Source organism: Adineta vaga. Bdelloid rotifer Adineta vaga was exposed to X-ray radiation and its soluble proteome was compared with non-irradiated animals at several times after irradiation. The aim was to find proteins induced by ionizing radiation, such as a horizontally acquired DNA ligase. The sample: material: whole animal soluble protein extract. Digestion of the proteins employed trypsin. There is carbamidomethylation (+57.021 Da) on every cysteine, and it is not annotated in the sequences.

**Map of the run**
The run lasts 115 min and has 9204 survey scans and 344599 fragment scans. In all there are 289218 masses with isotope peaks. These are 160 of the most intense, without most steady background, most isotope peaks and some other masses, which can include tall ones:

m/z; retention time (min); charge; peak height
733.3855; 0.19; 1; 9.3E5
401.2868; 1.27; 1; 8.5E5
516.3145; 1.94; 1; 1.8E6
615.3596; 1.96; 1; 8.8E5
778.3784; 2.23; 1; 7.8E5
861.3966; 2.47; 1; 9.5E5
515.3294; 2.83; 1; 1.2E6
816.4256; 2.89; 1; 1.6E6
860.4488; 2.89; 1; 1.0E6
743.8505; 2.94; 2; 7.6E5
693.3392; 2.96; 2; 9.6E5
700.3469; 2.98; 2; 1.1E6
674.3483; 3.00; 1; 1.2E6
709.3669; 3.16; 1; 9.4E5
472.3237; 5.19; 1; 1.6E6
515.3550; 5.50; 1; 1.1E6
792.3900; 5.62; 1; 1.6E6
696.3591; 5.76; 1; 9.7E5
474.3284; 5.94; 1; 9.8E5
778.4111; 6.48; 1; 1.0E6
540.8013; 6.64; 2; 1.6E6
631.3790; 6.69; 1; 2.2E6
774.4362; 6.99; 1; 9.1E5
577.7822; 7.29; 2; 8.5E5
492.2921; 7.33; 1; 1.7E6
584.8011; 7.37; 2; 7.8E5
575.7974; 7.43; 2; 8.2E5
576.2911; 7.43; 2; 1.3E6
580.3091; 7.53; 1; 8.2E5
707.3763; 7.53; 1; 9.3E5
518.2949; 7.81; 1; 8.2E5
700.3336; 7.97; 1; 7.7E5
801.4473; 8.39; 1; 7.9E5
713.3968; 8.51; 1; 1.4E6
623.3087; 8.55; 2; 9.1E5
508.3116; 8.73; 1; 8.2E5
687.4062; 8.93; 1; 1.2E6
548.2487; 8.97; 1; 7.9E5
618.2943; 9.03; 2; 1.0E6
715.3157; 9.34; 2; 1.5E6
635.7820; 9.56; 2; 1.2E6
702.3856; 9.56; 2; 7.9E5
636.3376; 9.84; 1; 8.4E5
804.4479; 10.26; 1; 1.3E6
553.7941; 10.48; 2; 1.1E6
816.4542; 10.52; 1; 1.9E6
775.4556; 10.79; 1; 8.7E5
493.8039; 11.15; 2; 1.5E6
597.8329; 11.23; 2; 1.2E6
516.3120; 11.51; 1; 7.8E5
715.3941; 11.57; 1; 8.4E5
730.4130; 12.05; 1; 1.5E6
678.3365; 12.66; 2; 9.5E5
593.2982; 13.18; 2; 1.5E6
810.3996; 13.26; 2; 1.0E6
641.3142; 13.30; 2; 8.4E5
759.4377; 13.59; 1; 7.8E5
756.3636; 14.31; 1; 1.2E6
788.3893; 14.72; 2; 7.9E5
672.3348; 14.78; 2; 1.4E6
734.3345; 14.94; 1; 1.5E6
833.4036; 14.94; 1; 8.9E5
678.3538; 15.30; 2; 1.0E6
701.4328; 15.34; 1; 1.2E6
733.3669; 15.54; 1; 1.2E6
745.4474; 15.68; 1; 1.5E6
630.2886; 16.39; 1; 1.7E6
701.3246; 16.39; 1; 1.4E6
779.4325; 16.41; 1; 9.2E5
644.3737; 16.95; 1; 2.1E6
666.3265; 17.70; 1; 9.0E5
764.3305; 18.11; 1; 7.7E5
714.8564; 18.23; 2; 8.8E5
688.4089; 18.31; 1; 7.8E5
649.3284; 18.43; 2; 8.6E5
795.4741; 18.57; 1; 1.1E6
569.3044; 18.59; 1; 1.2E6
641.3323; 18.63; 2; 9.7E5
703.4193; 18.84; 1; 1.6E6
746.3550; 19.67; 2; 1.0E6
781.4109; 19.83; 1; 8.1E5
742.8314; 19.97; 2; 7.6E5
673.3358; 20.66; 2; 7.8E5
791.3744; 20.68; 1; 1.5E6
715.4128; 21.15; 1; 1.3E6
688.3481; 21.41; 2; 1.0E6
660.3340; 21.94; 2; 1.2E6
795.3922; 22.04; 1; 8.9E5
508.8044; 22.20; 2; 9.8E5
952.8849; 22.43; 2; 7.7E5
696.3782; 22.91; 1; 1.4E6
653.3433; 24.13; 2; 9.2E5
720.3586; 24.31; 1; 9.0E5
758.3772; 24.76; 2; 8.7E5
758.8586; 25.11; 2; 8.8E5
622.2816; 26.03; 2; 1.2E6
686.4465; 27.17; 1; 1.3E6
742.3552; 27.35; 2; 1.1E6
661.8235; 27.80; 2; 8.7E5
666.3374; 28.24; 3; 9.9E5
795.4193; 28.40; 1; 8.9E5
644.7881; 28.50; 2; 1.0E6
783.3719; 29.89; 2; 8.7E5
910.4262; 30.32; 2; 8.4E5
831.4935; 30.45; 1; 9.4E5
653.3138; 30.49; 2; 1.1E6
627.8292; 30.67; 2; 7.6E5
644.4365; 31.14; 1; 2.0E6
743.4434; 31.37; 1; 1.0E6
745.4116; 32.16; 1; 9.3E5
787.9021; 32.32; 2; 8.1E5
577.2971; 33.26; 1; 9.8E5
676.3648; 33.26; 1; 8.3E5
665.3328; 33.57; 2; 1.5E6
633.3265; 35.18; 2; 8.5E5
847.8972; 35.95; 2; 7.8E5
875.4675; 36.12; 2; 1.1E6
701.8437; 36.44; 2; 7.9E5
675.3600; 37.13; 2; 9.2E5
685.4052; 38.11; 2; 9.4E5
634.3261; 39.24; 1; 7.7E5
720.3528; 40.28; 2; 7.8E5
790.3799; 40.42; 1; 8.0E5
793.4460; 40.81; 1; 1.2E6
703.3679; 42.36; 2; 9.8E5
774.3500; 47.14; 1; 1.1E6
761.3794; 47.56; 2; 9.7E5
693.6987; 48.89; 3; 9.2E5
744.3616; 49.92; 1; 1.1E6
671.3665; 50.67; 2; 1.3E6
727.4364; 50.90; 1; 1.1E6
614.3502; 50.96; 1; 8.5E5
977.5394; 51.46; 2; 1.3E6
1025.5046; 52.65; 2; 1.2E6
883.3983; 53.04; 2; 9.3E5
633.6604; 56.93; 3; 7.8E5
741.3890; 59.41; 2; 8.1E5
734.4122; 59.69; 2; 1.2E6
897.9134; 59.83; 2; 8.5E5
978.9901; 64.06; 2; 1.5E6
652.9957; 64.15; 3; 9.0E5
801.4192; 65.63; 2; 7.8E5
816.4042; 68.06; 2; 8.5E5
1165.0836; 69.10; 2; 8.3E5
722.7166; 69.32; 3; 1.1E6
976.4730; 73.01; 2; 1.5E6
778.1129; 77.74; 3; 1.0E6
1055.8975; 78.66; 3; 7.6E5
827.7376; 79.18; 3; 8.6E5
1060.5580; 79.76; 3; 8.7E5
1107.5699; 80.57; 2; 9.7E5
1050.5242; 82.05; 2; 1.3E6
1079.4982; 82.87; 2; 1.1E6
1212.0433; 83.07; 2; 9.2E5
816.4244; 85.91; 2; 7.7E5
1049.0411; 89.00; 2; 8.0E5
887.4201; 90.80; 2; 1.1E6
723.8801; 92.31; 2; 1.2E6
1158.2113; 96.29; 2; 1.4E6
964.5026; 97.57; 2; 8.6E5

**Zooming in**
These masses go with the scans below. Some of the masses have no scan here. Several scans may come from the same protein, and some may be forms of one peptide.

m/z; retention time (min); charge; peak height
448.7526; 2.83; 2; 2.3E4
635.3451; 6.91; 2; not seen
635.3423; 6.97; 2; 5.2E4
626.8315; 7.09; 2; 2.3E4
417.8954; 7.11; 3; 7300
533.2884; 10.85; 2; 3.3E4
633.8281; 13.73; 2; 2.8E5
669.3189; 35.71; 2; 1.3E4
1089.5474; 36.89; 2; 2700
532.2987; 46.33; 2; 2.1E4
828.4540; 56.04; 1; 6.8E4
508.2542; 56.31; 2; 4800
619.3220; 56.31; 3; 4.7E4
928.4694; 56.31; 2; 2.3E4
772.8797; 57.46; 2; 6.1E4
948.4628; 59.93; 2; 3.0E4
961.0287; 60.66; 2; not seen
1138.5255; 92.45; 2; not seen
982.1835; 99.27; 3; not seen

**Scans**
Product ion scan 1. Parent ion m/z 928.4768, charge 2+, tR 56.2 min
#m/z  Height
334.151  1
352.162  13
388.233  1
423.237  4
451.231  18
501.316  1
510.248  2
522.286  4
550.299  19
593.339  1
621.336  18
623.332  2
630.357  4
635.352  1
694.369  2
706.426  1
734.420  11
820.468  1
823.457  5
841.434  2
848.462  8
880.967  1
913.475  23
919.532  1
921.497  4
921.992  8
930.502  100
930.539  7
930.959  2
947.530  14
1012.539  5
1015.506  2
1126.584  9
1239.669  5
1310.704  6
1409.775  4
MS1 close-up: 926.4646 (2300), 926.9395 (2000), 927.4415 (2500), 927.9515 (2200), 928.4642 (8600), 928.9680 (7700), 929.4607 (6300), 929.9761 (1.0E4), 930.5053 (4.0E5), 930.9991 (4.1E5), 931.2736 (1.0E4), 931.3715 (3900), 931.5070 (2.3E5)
Candidate peptides: {"PGHAFLAFPDDASAAAAVK": "60%"}
Protein: RRM domain-containing protein (XAT740_LOCUS4657, A0A813VB02, Adineta ricciae), if the peptide is right
Peak assignments: 1015.51: y11, 510.25: b5, 623.33: b6, 694.37: b7, 841.43: b8

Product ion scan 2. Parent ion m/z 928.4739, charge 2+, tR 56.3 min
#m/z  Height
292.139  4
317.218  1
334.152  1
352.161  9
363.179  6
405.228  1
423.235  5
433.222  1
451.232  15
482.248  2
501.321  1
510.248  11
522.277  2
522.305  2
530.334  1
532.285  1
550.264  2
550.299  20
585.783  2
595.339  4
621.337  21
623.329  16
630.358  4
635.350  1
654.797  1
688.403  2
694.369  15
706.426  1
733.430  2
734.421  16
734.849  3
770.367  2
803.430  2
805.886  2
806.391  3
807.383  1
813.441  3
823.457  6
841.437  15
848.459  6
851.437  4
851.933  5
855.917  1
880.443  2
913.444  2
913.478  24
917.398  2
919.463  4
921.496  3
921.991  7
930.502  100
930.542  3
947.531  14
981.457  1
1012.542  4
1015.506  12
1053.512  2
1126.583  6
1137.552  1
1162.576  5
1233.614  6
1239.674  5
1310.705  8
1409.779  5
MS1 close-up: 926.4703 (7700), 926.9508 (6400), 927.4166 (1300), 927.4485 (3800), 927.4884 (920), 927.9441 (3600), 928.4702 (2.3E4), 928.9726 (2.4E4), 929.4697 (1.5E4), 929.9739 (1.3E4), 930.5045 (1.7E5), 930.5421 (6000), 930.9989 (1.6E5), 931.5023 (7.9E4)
Candidate peptides: {"PGHAFLAFPDDASAAAAVK": "99%"}
Protein: RRM domain-containing protein (XAT740_LOCUS4657, A0A813VB02, Adineta ricciae)
Peak assignments: 317.22: y3, 530.33: y6, 688.40: y8, 803.43: y9, 1015.51: y11, 1162.58: y12, 1233.61: y13, 851.44: y17²⁺, 292.14: b3, 363.18: b4, 510.25: b5, 623.33: b6, 694.37: b7, 841.44: b8, 1053.51: b10, 734.85: b15²⁺, 770.37: b16²⁺, 805.89: b17²⁺, 654.80: b13-H2O²⁺, 595.34: a6, 813.44: a8, 919.46: precursor-H2O²⁺, 806.39: b17²⁺ isotope, 851.93: y17²⁺ isotope

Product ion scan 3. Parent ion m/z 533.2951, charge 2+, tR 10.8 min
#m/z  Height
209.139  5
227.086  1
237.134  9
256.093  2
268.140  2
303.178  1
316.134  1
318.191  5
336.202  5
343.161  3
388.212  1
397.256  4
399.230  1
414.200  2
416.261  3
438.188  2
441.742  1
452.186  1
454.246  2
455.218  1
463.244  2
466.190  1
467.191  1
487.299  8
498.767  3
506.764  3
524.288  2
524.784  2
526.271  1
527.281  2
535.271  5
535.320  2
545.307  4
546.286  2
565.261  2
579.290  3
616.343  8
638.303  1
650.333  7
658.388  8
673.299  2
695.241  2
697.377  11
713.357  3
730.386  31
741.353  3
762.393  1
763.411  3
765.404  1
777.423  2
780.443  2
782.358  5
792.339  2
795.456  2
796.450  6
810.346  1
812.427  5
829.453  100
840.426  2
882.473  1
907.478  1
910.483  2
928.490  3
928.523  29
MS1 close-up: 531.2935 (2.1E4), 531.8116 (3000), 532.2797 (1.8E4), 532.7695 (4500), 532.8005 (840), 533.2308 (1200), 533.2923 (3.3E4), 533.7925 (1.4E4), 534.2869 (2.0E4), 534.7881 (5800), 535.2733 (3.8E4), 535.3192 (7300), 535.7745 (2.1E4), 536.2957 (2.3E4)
Candidate peptides: {"HVVNEALQR": "99%"}
Protein: Probable RNA-binding protein EIF1AD (BJG266_LOCUS12029, A0A815PT27, Adineta steineri)
Peak assignments: 303.18: y2, 416.26: y3, 487.30: y4, 616.34: y5, 730.39: y6, 829.45: y7, 928.52: y8, 237.13: b2, 336.20: b3, 579.29: b5, 650.33: b6, 763.41: b7, 713.36: y6-NH3, 812.43: y7-NH3, 318.19: b3-H2O, 209.14: a2, 524.29: precursor-H2O²⁺, 524.78: precursor-NH3²⁺, 343.16: int(VNE), 414.20: int(VNEA)

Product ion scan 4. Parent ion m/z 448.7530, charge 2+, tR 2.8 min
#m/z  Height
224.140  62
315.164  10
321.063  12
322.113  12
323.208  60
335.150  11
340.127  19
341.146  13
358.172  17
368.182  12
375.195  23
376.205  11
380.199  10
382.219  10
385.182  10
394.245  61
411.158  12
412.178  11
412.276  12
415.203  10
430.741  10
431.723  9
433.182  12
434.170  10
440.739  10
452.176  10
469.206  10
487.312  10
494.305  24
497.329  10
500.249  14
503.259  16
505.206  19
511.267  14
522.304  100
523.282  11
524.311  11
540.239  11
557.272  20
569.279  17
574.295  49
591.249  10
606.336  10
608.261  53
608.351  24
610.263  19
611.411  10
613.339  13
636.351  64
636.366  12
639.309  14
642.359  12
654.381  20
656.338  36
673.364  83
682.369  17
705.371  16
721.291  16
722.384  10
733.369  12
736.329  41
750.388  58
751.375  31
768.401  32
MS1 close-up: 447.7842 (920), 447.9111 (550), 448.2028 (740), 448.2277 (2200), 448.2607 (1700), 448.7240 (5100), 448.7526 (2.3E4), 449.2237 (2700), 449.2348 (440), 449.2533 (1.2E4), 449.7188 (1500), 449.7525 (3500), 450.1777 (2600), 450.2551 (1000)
Candidate peptides: {"PKPAQNNK": "90%"}
Protein: RRM domain-containing protein (XAT740_LOCUS4657, A0A813VB02, Adineta ricciae)
Peak assignments: 375.20: y3, 503.26: y4, 574.30: y5, 323.21: b3, 394.25: b4, 522.30: b5, 636.35: b6, 750.39: b7, 358.17: y3-NH3, 557.27: y5-NH3, 733.37: b7-NH3, 494.31: a5, 608.35: a6

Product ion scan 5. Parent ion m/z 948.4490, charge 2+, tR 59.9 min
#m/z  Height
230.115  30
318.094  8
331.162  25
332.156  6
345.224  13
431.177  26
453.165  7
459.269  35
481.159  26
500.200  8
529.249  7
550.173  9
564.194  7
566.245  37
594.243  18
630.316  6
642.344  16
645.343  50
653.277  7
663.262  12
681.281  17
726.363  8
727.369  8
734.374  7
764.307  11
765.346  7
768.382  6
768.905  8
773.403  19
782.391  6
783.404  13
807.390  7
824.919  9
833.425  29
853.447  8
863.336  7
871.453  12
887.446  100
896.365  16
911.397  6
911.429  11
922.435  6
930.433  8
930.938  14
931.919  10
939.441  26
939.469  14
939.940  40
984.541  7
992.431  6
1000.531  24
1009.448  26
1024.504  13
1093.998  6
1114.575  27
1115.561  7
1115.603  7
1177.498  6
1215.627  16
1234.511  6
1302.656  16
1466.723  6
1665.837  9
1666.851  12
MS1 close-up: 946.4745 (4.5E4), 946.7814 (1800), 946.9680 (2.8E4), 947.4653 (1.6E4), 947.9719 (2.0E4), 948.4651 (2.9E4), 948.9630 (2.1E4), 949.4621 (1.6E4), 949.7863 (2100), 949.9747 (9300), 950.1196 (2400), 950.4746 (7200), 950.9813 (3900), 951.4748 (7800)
Candidate peptides: {"ISDDYSTNINQWNIGR": "99%"}
Protein: Uncharacterized protein (XAT740_LOCUS26630, A0A815AK90, Adineta ricciae)
Peak assignments: 345.22: y3, 459.27: y4, 645.34: y5, 773.40: y6, 887.45: y7, 1000.53: y8, 1114.58: y9, 1215.63: y10, 1302.66: y11, 431.18: b4, 594.24: b5, 681.28: b6, 896.37: b8, 1009.45: b9, 663.26: b6-H2O, 764.31: b7-H2O, 992.43: b9-NH3, 1234.51: b11-NH3, 566.25: a5, 653.28: a6, 939.44: precursor-H2O²⁺, 939.94: precursor-NH3²⁺, 318.09: int(SDD), 481.16: int(SDDY)

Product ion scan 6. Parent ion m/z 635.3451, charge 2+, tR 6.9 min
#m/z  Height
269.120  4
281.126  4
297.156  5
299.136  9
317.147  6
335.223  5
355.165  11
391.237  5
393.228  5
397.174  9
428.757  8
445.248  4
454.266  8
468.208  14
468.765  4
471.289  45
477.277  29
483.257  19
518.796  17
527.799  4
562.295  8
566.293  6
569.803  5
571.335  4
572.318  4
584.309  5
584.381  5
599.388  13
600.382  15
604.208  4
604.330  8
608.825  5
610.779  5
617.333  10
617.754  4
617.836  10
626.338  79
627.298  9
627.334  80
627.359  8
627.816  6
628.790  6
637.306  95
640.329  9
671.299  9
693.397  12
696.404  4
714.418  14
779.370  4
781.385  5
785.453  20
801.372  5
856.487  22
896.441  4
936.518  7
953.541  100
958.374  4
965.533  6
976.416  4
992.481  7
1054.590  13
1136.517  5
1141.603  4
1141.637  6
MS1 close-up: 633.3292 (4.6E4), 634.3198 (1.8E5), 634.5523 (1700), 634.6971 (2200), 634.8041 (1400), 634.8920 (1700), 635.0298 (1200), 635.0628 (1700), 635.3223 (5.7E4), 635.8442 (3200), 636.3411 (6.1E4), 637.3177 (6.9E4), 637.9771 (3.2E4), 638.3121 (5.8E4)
Candidate peptides: {"QSTPAADKPLNK": "99%"}
Protein: RRM domain-containing protein (XAT740_LOCUS4657, A0A813VB02, Adineta ricciae)
Peak assignments: 471.29: y4, 599.39: y5, 714.42: y6, 785.45: y7, 393.23: y7²⁺, 856.49: y8, 953.54: y9, 477.28: y9²⁺, 1054.59: y10, 527.80: y10²⁺, 1141.64: y11, 317.15: b3, 671.30: b7, 896.44: b9, 562.30: b11²⁺, 454.27: y4-NH3, 696.40: y6-H2O, 936.52: y9-NH3, 468.77: y9-NH3²⁺, 518.80: y10-H2O²⁺, 299.14: b3-H2O, 397.17: b4-NH3, 468.21: b5-NH3, 781.39: b8-H2O, 626.34: precursor-H2O²⁺, 483.26: int(PAADK)

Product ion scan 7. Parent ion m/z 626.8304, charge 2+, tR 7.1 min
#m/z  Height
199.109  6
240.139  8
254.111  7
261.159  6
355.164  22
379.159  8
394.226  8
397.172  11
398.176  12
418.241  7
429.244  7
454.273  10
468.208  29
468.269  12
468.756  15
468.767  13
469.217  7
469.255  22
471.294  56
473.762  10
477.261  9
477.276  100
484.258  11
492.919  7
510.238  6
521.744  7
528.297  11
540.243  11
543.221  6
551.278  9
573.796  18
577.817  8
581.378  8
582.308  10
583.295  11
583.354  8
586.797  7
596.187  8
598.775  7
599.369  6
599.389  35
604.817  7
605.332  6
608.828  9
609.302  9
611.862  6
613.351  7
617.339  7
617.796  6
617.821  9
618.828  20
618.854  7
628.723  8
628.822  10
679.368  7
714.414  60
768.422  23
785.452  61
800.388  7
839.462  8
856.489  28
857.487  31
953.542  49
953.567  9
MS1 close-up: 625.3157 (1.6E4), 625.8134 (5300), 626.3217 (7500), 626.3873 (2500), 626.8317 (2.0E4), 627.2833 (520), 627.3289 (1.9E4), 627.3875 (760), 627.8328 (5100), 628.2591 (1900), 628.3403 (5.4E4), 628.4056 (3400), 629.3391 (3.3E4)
Against scan 6, this peptide measures about 17.03 Da lighter. Recurring here: scan 6's y4, y5, y6, y7, y8, y9 and y9²⁺.
Candidate peptides: {"[Gln->pyro-Glu]-QSTPAADKPLNK": "99%"}
Protein: RRM domain-containing protein (XAT740_LOCUS4657, A0A813VB02, Adineta ricciae)
Peak assignments: 261.16: y2, 471.29: y4, 599.39: y5, 714.41: y6, 785.45: y7, 856.49: y8, 953.54: y9, 477.28: y9²⁺, 397.17: b4, 468.21: b5, 768.42: y7-NH3, 839.46: y8-NH3, 468.27: y9-H2O²⁺, 468.76: y9-NH3²⁺, 379.16: b4-H2O, 617.82: precursor-H2O²⁺, 199.11: int(TP), 355.16: int(PAAD), 468.77: y9-H2O²⁺ isotope

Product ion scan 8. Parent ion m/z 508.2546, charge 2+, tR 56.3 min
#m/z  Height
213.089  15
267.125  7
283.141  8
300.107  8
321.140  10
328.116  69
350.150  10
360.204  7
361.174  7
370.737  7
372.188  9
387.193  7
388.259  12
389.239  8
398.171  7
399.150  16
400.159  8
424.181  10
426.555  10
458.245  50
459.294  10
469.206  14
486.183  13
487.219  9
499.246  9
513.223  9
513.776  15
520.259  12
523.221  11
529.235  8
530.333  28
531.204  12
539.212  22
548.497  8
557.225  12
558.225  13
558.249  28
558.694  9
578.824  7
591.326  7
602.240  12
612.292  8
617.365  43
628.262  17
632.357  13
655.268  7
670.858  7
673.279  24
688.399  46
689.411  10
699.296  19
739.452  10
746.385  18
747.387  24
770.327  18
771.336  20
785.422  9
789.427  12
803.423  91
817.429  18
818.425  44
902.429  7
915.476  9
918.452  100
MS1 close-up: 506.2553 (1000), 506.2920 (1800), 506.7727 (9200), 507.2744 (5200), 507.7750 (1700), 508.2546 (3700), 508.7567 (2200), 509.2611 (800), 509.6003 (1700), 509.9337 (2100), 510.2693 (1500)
Compared with scan 2, this peptide measures about 840.44 Da lighter. The two peak together, so the shorter may have broken off the longer in the ion source. Recurring here: scan 2's y6, y8 and y9.
Candidate peptides: {"PDDASAAAAVK": "99%"}
Protein: RRM domain-containing protein (XAT740_LOCUS4657, A0A813VB02, Adineta ricciae)
Peak assignments: 388.26: y4, 459.29: y5, 530.33: y6, 617.37: y7, 688.40: y8, 803.42: y9, 918.45: y10, 213.09: b2, 328.12: b3, 399.15: b4, 486.18: b5, 557.23: b6, 628.26: b7, 699.30: b8, 770.33: b9, 785.42: y9-H2O, 539.21: b6-H2O, 499.25: precursor-H2O²⁺

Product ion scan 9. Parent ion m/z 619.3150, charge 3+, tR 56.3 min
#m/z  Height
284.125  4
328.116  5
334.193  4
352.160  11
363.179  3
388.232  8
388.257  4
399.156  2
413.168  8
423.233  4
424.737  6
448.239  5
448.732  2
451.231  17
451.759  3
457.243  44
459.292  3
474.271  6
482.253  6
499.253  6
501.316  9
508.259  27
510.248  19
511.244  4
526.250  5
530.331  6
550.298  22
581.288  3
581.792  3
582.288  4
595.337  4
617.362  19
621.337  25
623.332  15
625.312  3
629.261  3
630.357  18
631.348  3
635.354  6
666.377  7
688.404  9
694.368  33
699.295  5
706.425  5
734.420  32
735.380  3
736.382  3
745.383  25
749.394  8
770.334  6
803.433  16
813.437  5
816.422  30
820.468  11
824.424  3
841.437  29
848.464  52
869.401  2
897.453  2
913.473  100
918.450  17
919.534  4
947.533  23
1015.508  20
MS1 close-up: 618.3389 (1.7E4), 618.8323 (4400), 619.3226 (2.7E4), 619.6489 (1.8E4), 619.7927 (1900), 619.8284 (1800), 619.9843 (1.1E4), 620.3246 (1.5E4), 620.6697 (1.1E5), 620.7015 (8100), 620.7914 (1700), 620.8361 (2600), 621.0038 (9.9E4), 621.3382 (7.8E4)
The same neutral mass as scan 2, in a different charge state and at about the same time. Recurring here: that scan's b5, b6, b7, b8, y6, y8, y9 and y11.
Candidate peptides: {"PGHAFLAFPDDASAAAAVK": "99%"}
Protein: RRM domain-containing protein (XAT740_LOCUS4657, A0A813VB02, Adineta ricciae)
Peak assignments: 388.26: y4, 459.29: y5, 530.33: y6, 617.36: y7, 688.40: y8, 803.43: y9, 918.45: y10, 1015.51: y11, 508.26: y11²⁺, 581.79: y12²⁺, 363.18: b4, 510.25: b5, 623.33: b6, 694.37: b7, 841.44: b8, 499.25: y11-H2O²⁺, 482.25: a5, 595.34: a6, 666.38: a7, 328.12: int(PDD), 582.29: y12²⁺ isotope

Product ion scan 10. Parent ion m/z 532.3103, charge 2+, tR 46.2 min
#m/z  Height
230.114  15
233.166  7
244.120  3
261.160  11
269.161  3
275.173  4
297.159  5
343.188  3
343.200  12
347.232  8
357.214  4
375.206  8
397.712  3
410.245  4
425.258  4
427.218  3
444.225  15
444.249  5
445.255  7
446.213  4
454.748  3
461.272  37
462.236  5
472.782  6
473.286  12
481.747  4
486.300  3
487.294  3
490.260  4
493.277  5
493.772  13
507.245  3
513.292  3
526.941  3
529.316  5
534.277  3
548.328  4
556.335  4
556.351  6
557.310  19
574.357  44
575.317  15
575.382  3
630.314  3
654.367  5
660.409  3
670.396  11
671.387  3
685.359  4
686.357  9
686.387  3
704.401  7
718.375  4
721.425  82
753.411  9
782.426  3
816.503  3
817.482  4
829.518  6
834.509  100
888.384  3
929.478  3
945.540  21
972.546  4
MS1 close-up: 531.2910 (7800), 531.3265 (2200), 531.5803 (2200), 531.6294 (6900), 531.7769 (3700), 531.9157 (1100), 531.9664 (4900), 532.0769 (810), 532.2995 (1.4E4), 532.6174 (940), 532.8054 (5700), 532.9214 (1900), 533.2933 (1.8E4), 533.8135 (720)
Candidate peptides: {"TQLFINSIK": "99%"}
Protein: RRM domain-containing protein (XAT740_LOCUS4657, A0A813VB02, Adineta ricciae)
Peak assignments: 347.23: y3, 461.27: y4, 574.36: y5, 721.43: y6, 834.51: y7, 230.11: b2, 343.20: b3, 490.26: b4, 444.25: y4-NH3, 556.35: y5-H2O, 704.40: y6-NH3, 816.50: y7-H2O, 817.48: y7-NH3, 945.54: y8-NH3, 472.78: y8-H2O²⁺, 233.17: int(LF-CO), 261.16: int(LF), 375.21: int(FIN), 462.24: int(FINS)

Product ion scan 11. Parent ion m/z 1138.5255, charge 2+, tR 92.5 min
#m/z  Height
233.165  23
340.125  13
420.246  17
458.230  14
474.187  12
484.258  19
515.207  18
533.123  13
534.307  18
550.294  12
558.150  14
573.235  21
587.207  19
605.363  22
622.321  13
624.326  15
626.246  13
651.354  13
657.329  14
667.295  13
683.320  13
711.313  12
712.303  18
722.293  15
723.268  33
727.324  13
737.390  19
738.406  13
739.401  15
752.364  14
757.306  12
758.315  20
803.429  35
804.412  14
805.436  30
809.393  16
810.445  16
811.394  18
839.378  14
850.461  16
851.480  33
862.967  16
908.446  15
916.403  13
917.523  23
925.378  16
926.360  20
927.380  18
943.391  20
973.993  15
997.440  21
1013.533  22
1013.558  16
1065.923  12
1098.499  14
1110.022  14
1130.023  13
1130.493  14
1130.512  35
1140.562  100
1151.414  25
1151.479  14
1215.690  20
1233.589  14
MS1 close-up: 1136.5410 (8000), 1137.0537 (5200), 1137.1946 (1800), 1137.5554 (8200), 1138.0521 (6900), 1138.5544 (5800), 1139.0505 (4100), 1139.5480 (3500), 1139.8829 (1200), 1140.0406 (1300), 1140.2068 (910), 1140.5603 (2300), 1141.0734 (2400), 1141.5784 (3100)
Candidate peptides: unassigned

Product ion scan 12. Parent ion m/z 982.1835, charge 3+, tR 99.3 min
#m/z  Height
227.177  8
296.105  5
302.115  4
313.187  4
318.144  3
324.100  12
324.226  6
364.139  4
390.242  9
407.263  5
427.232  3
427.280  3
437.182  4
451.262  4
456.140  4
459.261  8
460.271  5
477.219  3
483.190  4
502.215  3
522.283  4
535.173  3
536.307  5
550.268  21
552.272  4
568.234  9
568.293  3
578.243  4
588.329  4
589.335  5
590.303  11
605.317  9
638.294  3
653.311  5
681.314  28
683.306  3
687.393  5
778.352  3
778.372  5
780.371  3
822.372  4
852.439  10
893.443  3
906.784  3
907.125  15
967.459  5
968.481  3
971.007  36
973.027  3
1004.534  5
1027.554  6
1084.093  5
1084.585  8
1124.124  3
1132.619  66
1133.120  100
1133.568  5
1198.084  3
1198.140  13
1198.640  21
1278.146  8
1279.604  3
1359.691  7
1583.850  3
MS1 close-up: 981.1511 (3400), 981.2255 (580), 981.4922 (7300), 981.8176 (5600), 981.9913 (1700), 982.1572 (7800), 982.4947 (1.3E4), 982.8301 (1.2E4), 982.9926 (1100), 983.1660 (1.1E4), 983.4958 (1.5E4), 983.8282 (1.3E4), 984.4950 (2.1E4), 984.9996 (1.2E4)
Candidate peptides: {"LIYCMPLIPDILETLENTQVHYIR": "90%"}
Protein: a variant or close relative of Uncharacterized protein (XAT740_LOCUS26630, A0A815AK90, Adineta ricciae)
Peak assignments: 451.26: y3, 588.33: y4, 687.39: y5, 971.01: y16²⁺, 1027.55: y17²⁺, 1084.09: y18²⁺, 1132.62: y19²⁺, 1198.14: y20²⁺, 1278.15: y21²⁺, 852.44: y21³⁺, 1359.69: y22²⁺, 227.18: b2, 390.24: b3, 550.27: b4, 681.31: b5, 778.37: b6, 1004.53: b8, 1124.12: y19-NH3²⁺, 296.11: int(YC-CO), 324.10: int(YC), 502.22: int(CMPL), 536.31: int(PLIPD), 1133.12: y19²⁺ isotope, 1198.64: y20²⁺ isotope

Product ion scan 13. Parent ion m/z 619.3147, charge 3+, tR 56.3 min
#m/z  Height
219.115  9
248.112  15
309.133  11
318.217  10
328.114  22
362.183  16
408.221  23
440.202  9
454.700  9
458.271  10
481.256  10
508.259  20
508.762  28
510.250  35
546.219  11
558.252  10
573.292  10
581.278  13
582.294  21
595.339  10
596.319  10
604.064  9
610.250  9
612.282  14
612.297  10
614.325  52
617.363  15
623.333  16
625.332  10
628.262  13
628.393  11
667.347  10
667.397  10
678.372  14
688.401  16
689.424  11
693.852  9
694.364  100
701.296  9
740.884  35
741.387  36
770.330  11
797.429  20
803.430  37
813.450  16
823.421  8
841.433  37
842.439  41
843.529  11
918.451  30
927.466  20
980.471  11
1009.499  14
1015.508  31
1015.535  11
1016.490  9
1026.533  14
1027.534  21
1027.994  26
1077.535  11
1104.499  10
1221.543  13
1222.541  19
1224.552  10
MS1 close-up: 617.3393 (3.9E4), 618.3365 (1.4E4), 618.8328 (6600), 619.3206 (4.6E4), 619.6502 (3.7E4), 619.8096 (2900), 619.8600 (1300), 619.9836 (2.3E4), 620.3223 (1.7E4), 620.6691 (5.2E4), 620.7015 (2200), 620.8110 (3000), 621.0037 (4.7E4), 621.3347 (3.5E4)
Same precursor as scan 9 and at about the same time. The peaks in common include scan 9's b7, b8, y7, y8, y9, y10, y11 and y11²⁺.
Candidate peptides: {"PGHAFLAFPDDASAAAAVK": "90%"}
Protein: RRM domain-containing protein (XAT740_LOCUS4657, A0A813VB02, Adineta ricciae)
Peak assignments: 617.36: y7, 688.40: y8, 803.43: y9, 918.45: y10, 1015.51: y11, 508.26: y11²⁺, 510.25: b5, 623.33: b6, 694.36: b7, 841.43: b8, 842.44: y17-H2O²⁺, 823.42: b8-H2O, 595.34: a6, 328.11: int(PDD)

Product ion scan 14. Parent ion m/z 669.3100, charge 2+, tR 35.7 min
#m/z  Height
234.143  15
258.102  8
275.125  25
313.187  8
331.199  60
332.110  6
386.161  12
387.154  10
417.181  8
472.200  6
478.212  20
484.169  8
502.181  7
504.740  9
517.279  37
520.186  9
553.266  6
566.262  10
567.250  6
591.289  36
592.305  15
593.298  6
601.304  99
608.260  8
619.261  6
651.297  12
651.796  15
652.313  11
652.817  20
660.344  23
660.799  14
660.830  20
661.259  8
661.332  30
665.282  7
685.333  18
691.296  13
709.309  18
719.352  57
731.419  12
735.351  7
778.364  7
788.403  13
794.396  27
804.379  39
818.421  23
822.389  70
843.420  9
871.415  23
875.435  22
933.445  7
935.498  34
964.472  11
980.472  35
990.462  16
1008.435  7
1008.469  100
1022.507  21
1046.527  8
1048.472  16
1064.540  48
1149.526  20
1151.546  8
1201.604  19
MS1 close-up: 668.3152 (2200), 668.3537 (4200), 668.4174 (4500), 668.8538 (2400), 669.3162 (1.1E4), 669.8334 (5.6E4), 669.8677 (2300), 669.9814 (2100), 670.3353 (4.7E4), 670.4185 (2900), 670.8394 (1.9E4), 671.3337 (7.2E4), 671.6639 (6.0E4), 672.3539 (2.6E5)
Candidate peptides: {"WEFSQGNTNVR": "85%"}
Protein: Ig-like domain-containing protein (EDS130_LOCUS9419, A0A813Z5Q7, Adineta ricciae)
Peak assignments: 660.34: y6, 788.40: y7, 875.44: y8, 1022.51: y9, 1151.55: y10, 661.26: b5-NH3, 660.80: precursor-NH3²⁺

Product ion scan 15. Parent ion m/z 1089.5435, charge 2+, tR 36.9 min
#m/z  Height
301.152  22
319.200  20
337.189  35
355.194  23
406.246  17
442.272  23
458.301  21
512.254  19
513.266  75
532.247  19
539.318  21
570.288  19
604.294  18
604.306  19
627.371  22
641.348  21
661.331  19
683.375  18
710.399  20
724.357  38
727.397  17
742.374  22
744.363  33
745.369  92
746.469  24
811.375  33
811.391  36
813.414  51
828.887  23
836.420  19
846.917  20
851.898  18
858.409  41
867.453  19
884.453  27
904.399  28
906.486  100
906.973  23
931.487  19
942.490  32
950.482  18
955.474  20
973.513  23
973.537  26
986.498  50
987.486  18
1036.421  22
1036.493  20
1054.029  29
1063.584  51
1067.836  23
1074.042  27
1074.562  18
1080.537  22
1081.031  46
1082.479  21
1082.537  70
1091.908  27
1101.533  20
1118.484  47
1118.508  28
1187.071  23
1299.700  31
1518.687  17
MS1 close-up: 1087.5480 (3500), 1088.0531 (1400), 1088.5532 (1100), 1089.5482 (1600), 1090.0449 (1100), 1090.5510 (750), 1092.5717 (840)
Candidate peptides: {"ALSTIASTNAFDKNPQSQER": "90%"}
Protein: Selenocysteine-specific elongation factor (IZO911_LOCUS14581, A0A814CPM6, Adineta steineri)
Peak assignments: 744.36: y6, 858.41: y7, 986.50: y8, 1101.53: y9, 811.38: y14²⁺, 846.92: y15²⁺, 1054.03: y19²⁺, 355.19: b4-H2O, 539.32: b6-H2O, 727.40: b8-H2O, 1080.54: precursor-H2O²⁺, 1081.03: precursor-NH3²⁺

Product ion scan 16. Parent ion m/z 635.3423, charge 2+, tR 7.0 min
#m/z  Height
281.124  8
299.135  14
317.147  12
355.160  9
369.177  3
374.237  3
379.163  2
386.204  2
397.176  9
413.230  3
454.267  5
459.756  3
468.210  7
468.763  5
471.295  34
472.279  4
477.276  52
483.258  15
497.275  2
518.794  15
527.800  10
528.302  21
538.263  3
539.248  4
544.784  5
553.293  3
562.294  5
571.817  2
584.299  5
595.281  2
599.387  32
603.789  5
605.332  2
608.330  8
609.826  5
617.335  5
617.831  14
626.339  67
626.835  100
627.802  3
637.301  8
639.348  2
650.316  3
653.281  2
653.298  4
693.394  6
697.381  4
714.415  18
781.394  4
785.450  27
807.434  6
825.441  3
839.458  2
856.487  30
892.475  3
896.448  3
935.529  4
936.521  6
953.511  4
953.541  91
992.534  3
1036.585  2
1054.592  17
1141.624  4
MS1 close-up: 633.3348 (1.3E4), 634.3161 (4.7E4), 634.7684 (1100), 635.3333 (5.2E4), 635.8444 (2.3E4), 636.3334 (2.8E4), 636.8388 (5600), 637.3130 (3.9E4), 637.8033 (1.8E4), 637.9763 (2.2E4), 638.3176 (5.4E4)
Same precursor as scan 6 and at about the same time. Recurring here: scan 6's y6, y7, y8, y9, y9²⁺, y10, y10²⁺ and y11.
Candidate peptides: {"QSTPAADKPLNK": "99%"}
Protein: RRM domain-containing protein (XAT740_LOCUS4657, A0A813VB02, Adineta ricciae)
Peak assignments: 374.24: y3, 471.30: y4, 599.39: y5, 714.42: y6, 785.45: y7, 856.49: y8, 953.54: y9, 477.28: y9²⁺, 1054.59: y10, 527.80: y10²⁺, 1141.62: y11, 317.15: b3, 896.45: b9, 562.29: b11²⁺, 454.27: y4-NH3, 697.38: y6-NH3, 839.46: y8-NH3, 935.53: y9-H2O, 936.52: y9-NH3, 468.76: y9-NH3²⁺, 1036.59: y10-H2O, 518.79: y10-H2O²⁺, 299.14: b3-H2O, 397.18: b4-NH3, 468.21: b5-NH3, 538.26: b6-H2O, 539.25: b6-NH3, 653.28: b7-H2O, 781.39: b8-H2O, 553.29: b11-H2O²⁺, 626.34: precursor-H2O²⁺, 626.84: precursor-NH3²⁺, 355.16: int(PAAD), 386.20: int(AADK), 483.26: int(PAADK)

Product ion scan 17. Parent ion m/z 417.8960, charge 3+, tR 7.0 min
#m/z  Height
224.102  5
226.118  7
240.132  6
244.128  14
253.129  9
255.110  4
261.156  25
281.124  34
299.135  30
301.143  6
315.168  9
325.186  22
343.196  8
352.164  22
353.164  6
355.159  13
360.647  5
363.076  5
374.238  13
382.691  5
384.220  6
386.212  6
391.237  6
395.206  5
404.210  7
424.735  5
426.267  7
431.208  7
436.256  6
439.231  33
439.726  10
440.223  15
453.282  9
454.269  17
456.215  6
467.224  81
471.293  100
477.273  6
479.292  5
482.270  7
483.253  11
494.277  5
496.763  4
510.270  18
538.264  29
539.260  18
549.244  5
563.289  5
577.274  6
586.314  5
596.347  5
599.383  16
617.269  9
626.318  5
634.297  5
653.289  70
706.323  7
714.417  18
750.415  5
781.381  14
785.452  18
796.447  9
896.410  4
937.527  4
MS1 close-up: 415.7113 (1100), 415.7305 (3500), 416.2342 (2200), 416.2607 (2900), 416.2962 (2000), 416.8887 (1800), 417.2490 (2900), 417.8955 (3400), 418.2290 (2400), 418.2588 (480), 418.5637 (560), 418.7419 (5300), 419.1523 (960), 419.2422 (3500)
Relative to scan 16, the neutral mass is about 18.00 Da lighter. Shared peaks include scan 16's y3, y4, y5, y6, y7 and y9²⁺. Shifted by that mass: that scan's b3 to 299.14.
Candidate peptides: {"QST[Dehydrated]PAADKPLNK": "50%", "QS[Dehydrated]TPAADKPLNK": "40%"}
The doubt is over which residue is modified.
Protein: RRM domain-containing protein (XAT740_LOCUS4657, A0A813VB02, Adineta ricciae)
Peak assignments for the leading candidate: 261.16: y2, 374.24: y3, 471.29: y4, 599.38: y5, 714.42: y6, 785.45: y7, 477.27: y9²⁺, 299.14: b3, 467.22: b5, 538.26: b6, 653.29: b7, 781.38: b8, 439.73: b9²⁺, 244.13: y2-NH3, 453.28: y4-H2O, 454.27: y4-NH3, 384.22: y7-H2O²⁺, 281.12: b3-H2O, 431.21: b9-NH3²⁺, 439.23: a5, 510.27: a6, 315.17: int(ADK), 325.19: int(PLN), 355.16: int(PAAD), 483.25: int(PAADK)

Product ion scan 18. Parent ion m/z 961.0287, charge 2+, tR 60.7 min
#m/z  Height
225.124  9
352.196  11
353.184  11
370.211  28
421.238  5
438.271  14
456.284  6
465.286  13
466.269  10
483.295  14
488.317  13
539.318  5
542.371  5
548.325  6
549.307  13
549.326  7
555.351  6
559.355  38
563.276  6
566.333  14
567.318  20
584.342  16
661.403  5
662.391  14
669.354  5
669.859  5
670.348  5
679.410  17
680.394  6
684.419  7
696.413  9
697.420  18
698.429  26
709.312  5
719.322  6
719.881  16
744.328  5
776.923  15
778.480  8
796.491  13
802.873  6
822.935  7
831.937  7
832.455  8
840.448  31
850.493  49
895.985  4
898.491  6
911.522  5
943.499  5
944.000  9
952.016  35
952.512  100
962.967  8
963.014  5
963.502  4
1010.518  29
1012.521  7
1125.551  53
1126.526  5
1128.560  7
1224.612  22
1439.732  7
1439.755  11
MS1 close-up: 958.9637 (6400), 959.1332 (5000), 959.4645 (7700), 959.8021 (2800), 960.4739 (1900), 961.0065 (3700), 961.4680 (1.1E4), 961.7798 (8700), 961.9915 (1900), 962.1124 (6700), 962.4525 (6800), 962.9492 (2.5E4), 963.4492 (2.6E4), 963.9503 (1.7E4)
Candidate peptides: {"QLQITLVDCPGHASLIR": "99%"}
Protein: Selenocysteine-specific elongation factor (IZO911_LOCUS14581, A0A814CPM6, Adineta steineri)
Peak assignments: 488.32: y4, 559.36: y5, 696.41: y6, 850.49: y8, 1010.52: y9, 1125.55: y10, 563.28: y10²⁺, 1224.61: y11, 669.35: y12²⁺, 719.88: y13²⁺, 840.45: y15²⁺, 370.21: b3, 483.30: b4, 584.34: b5, 697.42: b6, 796.49: b7, 911.52: b8, 831.94: y15-NH3²⁺, 225.12: b2-NH3, 352.20: b3-H2O, 353.18: b3-NH3, 465.29: b4-H2O, 466.27: b4-NH3, 566.33: b5-H2O, 567.32: b5-NH3, 679.41: b6-H2O, 680.39: b6-NH3, 778.48: b7-H2O, 952.02: precursor-H2O²⁺, 952.51: precursor-NH3²⁺, 456.28: int(LQIT), 669.86: y12²⁺ isotope

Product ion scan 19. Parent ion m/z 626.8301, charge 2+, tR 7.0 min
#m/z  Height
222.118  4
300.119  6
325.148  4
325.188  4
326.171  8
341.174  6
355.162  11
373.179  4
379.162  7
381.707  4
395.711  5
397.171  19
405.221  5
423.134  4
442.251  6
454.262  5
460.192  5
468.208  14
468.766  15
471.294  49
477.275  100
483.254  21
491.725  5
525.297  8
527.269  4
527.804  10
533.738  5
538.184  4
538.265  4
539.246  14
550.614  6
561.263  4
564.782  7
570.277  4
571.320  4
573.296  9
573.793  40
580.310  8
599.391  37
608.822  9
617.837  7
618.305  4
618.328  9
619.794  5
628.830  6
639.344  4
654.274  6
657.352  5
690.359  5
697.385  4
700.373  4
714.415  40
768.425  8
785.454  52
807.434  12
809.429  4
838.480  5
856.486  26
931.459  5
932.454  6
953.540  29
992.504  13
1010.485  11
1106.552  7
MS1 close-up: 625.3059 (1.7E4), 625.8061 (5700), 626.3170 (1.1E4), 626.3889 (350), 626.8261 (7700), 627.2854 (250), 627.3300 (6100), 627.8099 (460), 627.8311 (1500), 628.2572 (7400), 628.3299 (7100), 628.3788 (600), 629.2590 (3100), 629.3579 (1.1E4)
Same precursor as scan 7 and at about the same time. Recurring here: that scan's b5, y4, y5, y6, y7, y8, y9 and y9²⁺.
Candidate peptides: {"[Gln->pyro-Glu]-QSTPAADKPLNK": "99%"}
Protein: RRM domain-containing protein (XAT740_LOCUS4657, A0A813VB02, Adineta ricciae)
Peak assignments: 471.29: y4, 599.39: y5, 714.42: y6, 785.45: y7, 856.49: y8, 953.54: y9, 477.28: y9²⁺, 527.80: y10²⁺, 571.32: y11²⁺, 300.12: b3, 397.17: b4, 468.21: b5, 539.25: b6, 654.27: b7, 992.50: b10, 1106.55: b11, 454.26: y4-NH3, 697.39: y6-NH3, 768.43: y7-NH3, 838.48: y8-H2O, 468.77: y9-NH3²⁺, 379.16: b4-H2O, 325.19: int(PLN), 355.16: int(PAAD), 483.25: int(PAADK), 580.31: int(PAADKP)

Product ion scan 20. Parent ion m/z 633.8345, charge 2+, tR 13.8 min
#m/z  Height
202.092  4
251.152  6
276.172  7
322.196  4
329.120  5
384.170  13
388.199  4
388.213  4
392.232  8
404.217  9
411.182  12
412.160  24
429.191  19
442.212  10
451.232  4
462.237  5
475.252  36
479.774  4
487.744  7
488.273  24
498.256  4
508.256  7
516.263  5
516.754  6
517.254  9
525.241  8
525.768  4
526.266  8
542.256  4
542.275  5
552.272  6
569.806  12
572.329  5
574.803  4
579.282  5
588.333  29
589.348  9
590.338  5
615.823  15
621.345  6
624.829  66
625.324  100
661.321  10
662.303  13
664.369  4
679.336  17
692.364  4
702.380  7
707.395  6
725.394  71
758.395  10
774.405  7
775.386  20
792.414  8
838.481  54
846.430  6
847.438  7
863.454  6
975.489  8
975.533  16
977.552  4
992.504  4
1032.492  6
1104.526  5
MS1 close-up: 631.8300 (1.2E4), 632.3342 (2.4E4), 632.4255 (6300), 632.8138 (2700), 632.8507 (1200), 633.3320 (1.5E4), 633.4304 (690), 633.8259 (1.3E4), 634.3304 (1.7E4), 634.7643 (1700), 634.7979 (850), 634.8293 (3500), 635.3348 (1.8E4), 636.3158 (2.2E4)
Candidate peptides: {"QYHLHLAEGAK": "99%"}
Protein: Uncharacterized protein (XAT740_LOCUS26630, A0A815AK90, Adineta ricciae)
Peak assignments: 404.22: y4, 475.25: y5, 588.33: y6, 725.39: y7, 838.48: y8, 975.53: y9, 488.27: y9²⁺, 569.81: y10²⁺, 429.19: b3, 542.28: b4, 679.34: b5, 792.41: b6, 863.45: b7, 992.50: b8, 707.40: y7-H2O, 411.18: b3-H2O, 412.16: b3-NH3, 525.24: b4-NH3, 661.32: b5-H2O, 662.30: b5-NH3, 774.41: b6-H2O, 775.39: b6-NH3, 388.20: b6-NH3²⁺, 846.43: b7-NH3, 487.74: b8-H2O²⁺, 1032.49: b9-NH3, 516.26: b9-H2O²⁺, 516.75: b9-NH3²⁺, 552.27: b10-NH3²⁺, 624.83: precursor-H2O²⁺, 625.32: precursor-NH3²⁺, 251.15: int(HL), 388.21: int(HLH), 451.23: int(HLAE)

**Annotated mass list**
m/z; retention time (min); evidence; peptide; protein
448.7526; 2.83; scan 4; PKPAQNNK; RRM domain-containing protein (A0A813VB02)
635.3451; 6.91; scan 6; QSTPAADKPLNK; RRM domain-containing protein (A0A813VB02)
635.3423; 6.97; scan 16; QSTPAADKPLNK; RRM domain-containing protein (A0A813VB02)
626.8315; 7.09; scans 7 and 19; [Gln->pyro-Glu]-QSTPAADKPLNK; RRM domain-containing protein (A0A813VB02)
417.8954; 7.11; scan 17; QST[Dehydrated]PAADKPLNK (site uncertain); RRM domain-containing protein (A0A813VB02)
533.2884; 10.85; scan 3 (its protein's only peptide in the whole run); HVVNEALQR; Probable RNA-binding protein EIF1AD (A0A815PT27) (rests on one peptide)
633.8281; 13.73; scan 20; QYHLHLAEGAK; Uncharacterized protein (A0A815AK90)
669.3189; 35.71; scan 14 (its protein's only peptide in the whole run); WEFSQGNTNVR; Ig-like domain-containing protein (A0A813Z5Q7) (rests on one peptide)
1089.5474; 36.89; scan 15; ALSTIASTNAFDKNPQSQER; Selenocysteine-specific elongation factor (A0A814CPM6)
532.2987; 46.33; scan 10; TQLFINSIK; RRM domain-containing protein (A0A813VB02)
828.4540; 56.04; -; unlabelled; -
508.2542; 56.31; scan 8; PDDASAAAAVK; RRM domain-containing protein (A0A813VB02)
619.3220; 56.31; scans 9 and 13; PGHAFLAFPDDASAAAAVK; RRM domain-containing protein (A0A813VB02)
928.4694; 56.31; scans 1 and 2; PGHAFLAFPDDASAAAAVK; RRM domain-containing protein (A0A813VB02)
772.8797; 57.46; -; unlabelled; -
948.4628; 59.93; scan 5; ISDDYSTNINQWNIGR; Uncharacterized protein (A0A815AK90)
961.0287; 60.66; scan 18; QLQITLVDCPGHASLIR; Selenocysteine-specific elongation factor (A0A814CPM6)
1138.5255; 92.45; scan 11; unlabelled; -
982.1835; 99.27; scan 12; LIYCMPLIPDILETLENTQVHYIR; a variant or close relative of Uncharacterized protein (A0A815AK90)

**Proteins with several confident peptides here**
- Scans 2, 4, 6, 7, 8, 9, 10, 13, 16, 17 and 19: 5 peptides of RRM domain-containing protein (XAT740_LOCUS4657, A0A813VB02, Adineta ricciae). These scans cover residues 143-161 and 538-566 of its 771 residues. Scan 1 may belong here too.
- Scans 5, 12 and 20: 3 peptides of Uncharacterized protein (XAT740_LOCUS26630, A0A815AK90, Adineta ricciae) or of its close relatives.
- Scans 15 and 18: 2 peptides of Selenocysteine-specific elongation factor (IZO911_LOCUS14581, A0A814CPM6, Adineta steineri). These scans cover residues 24-43 and 69-85 of its 982 residues.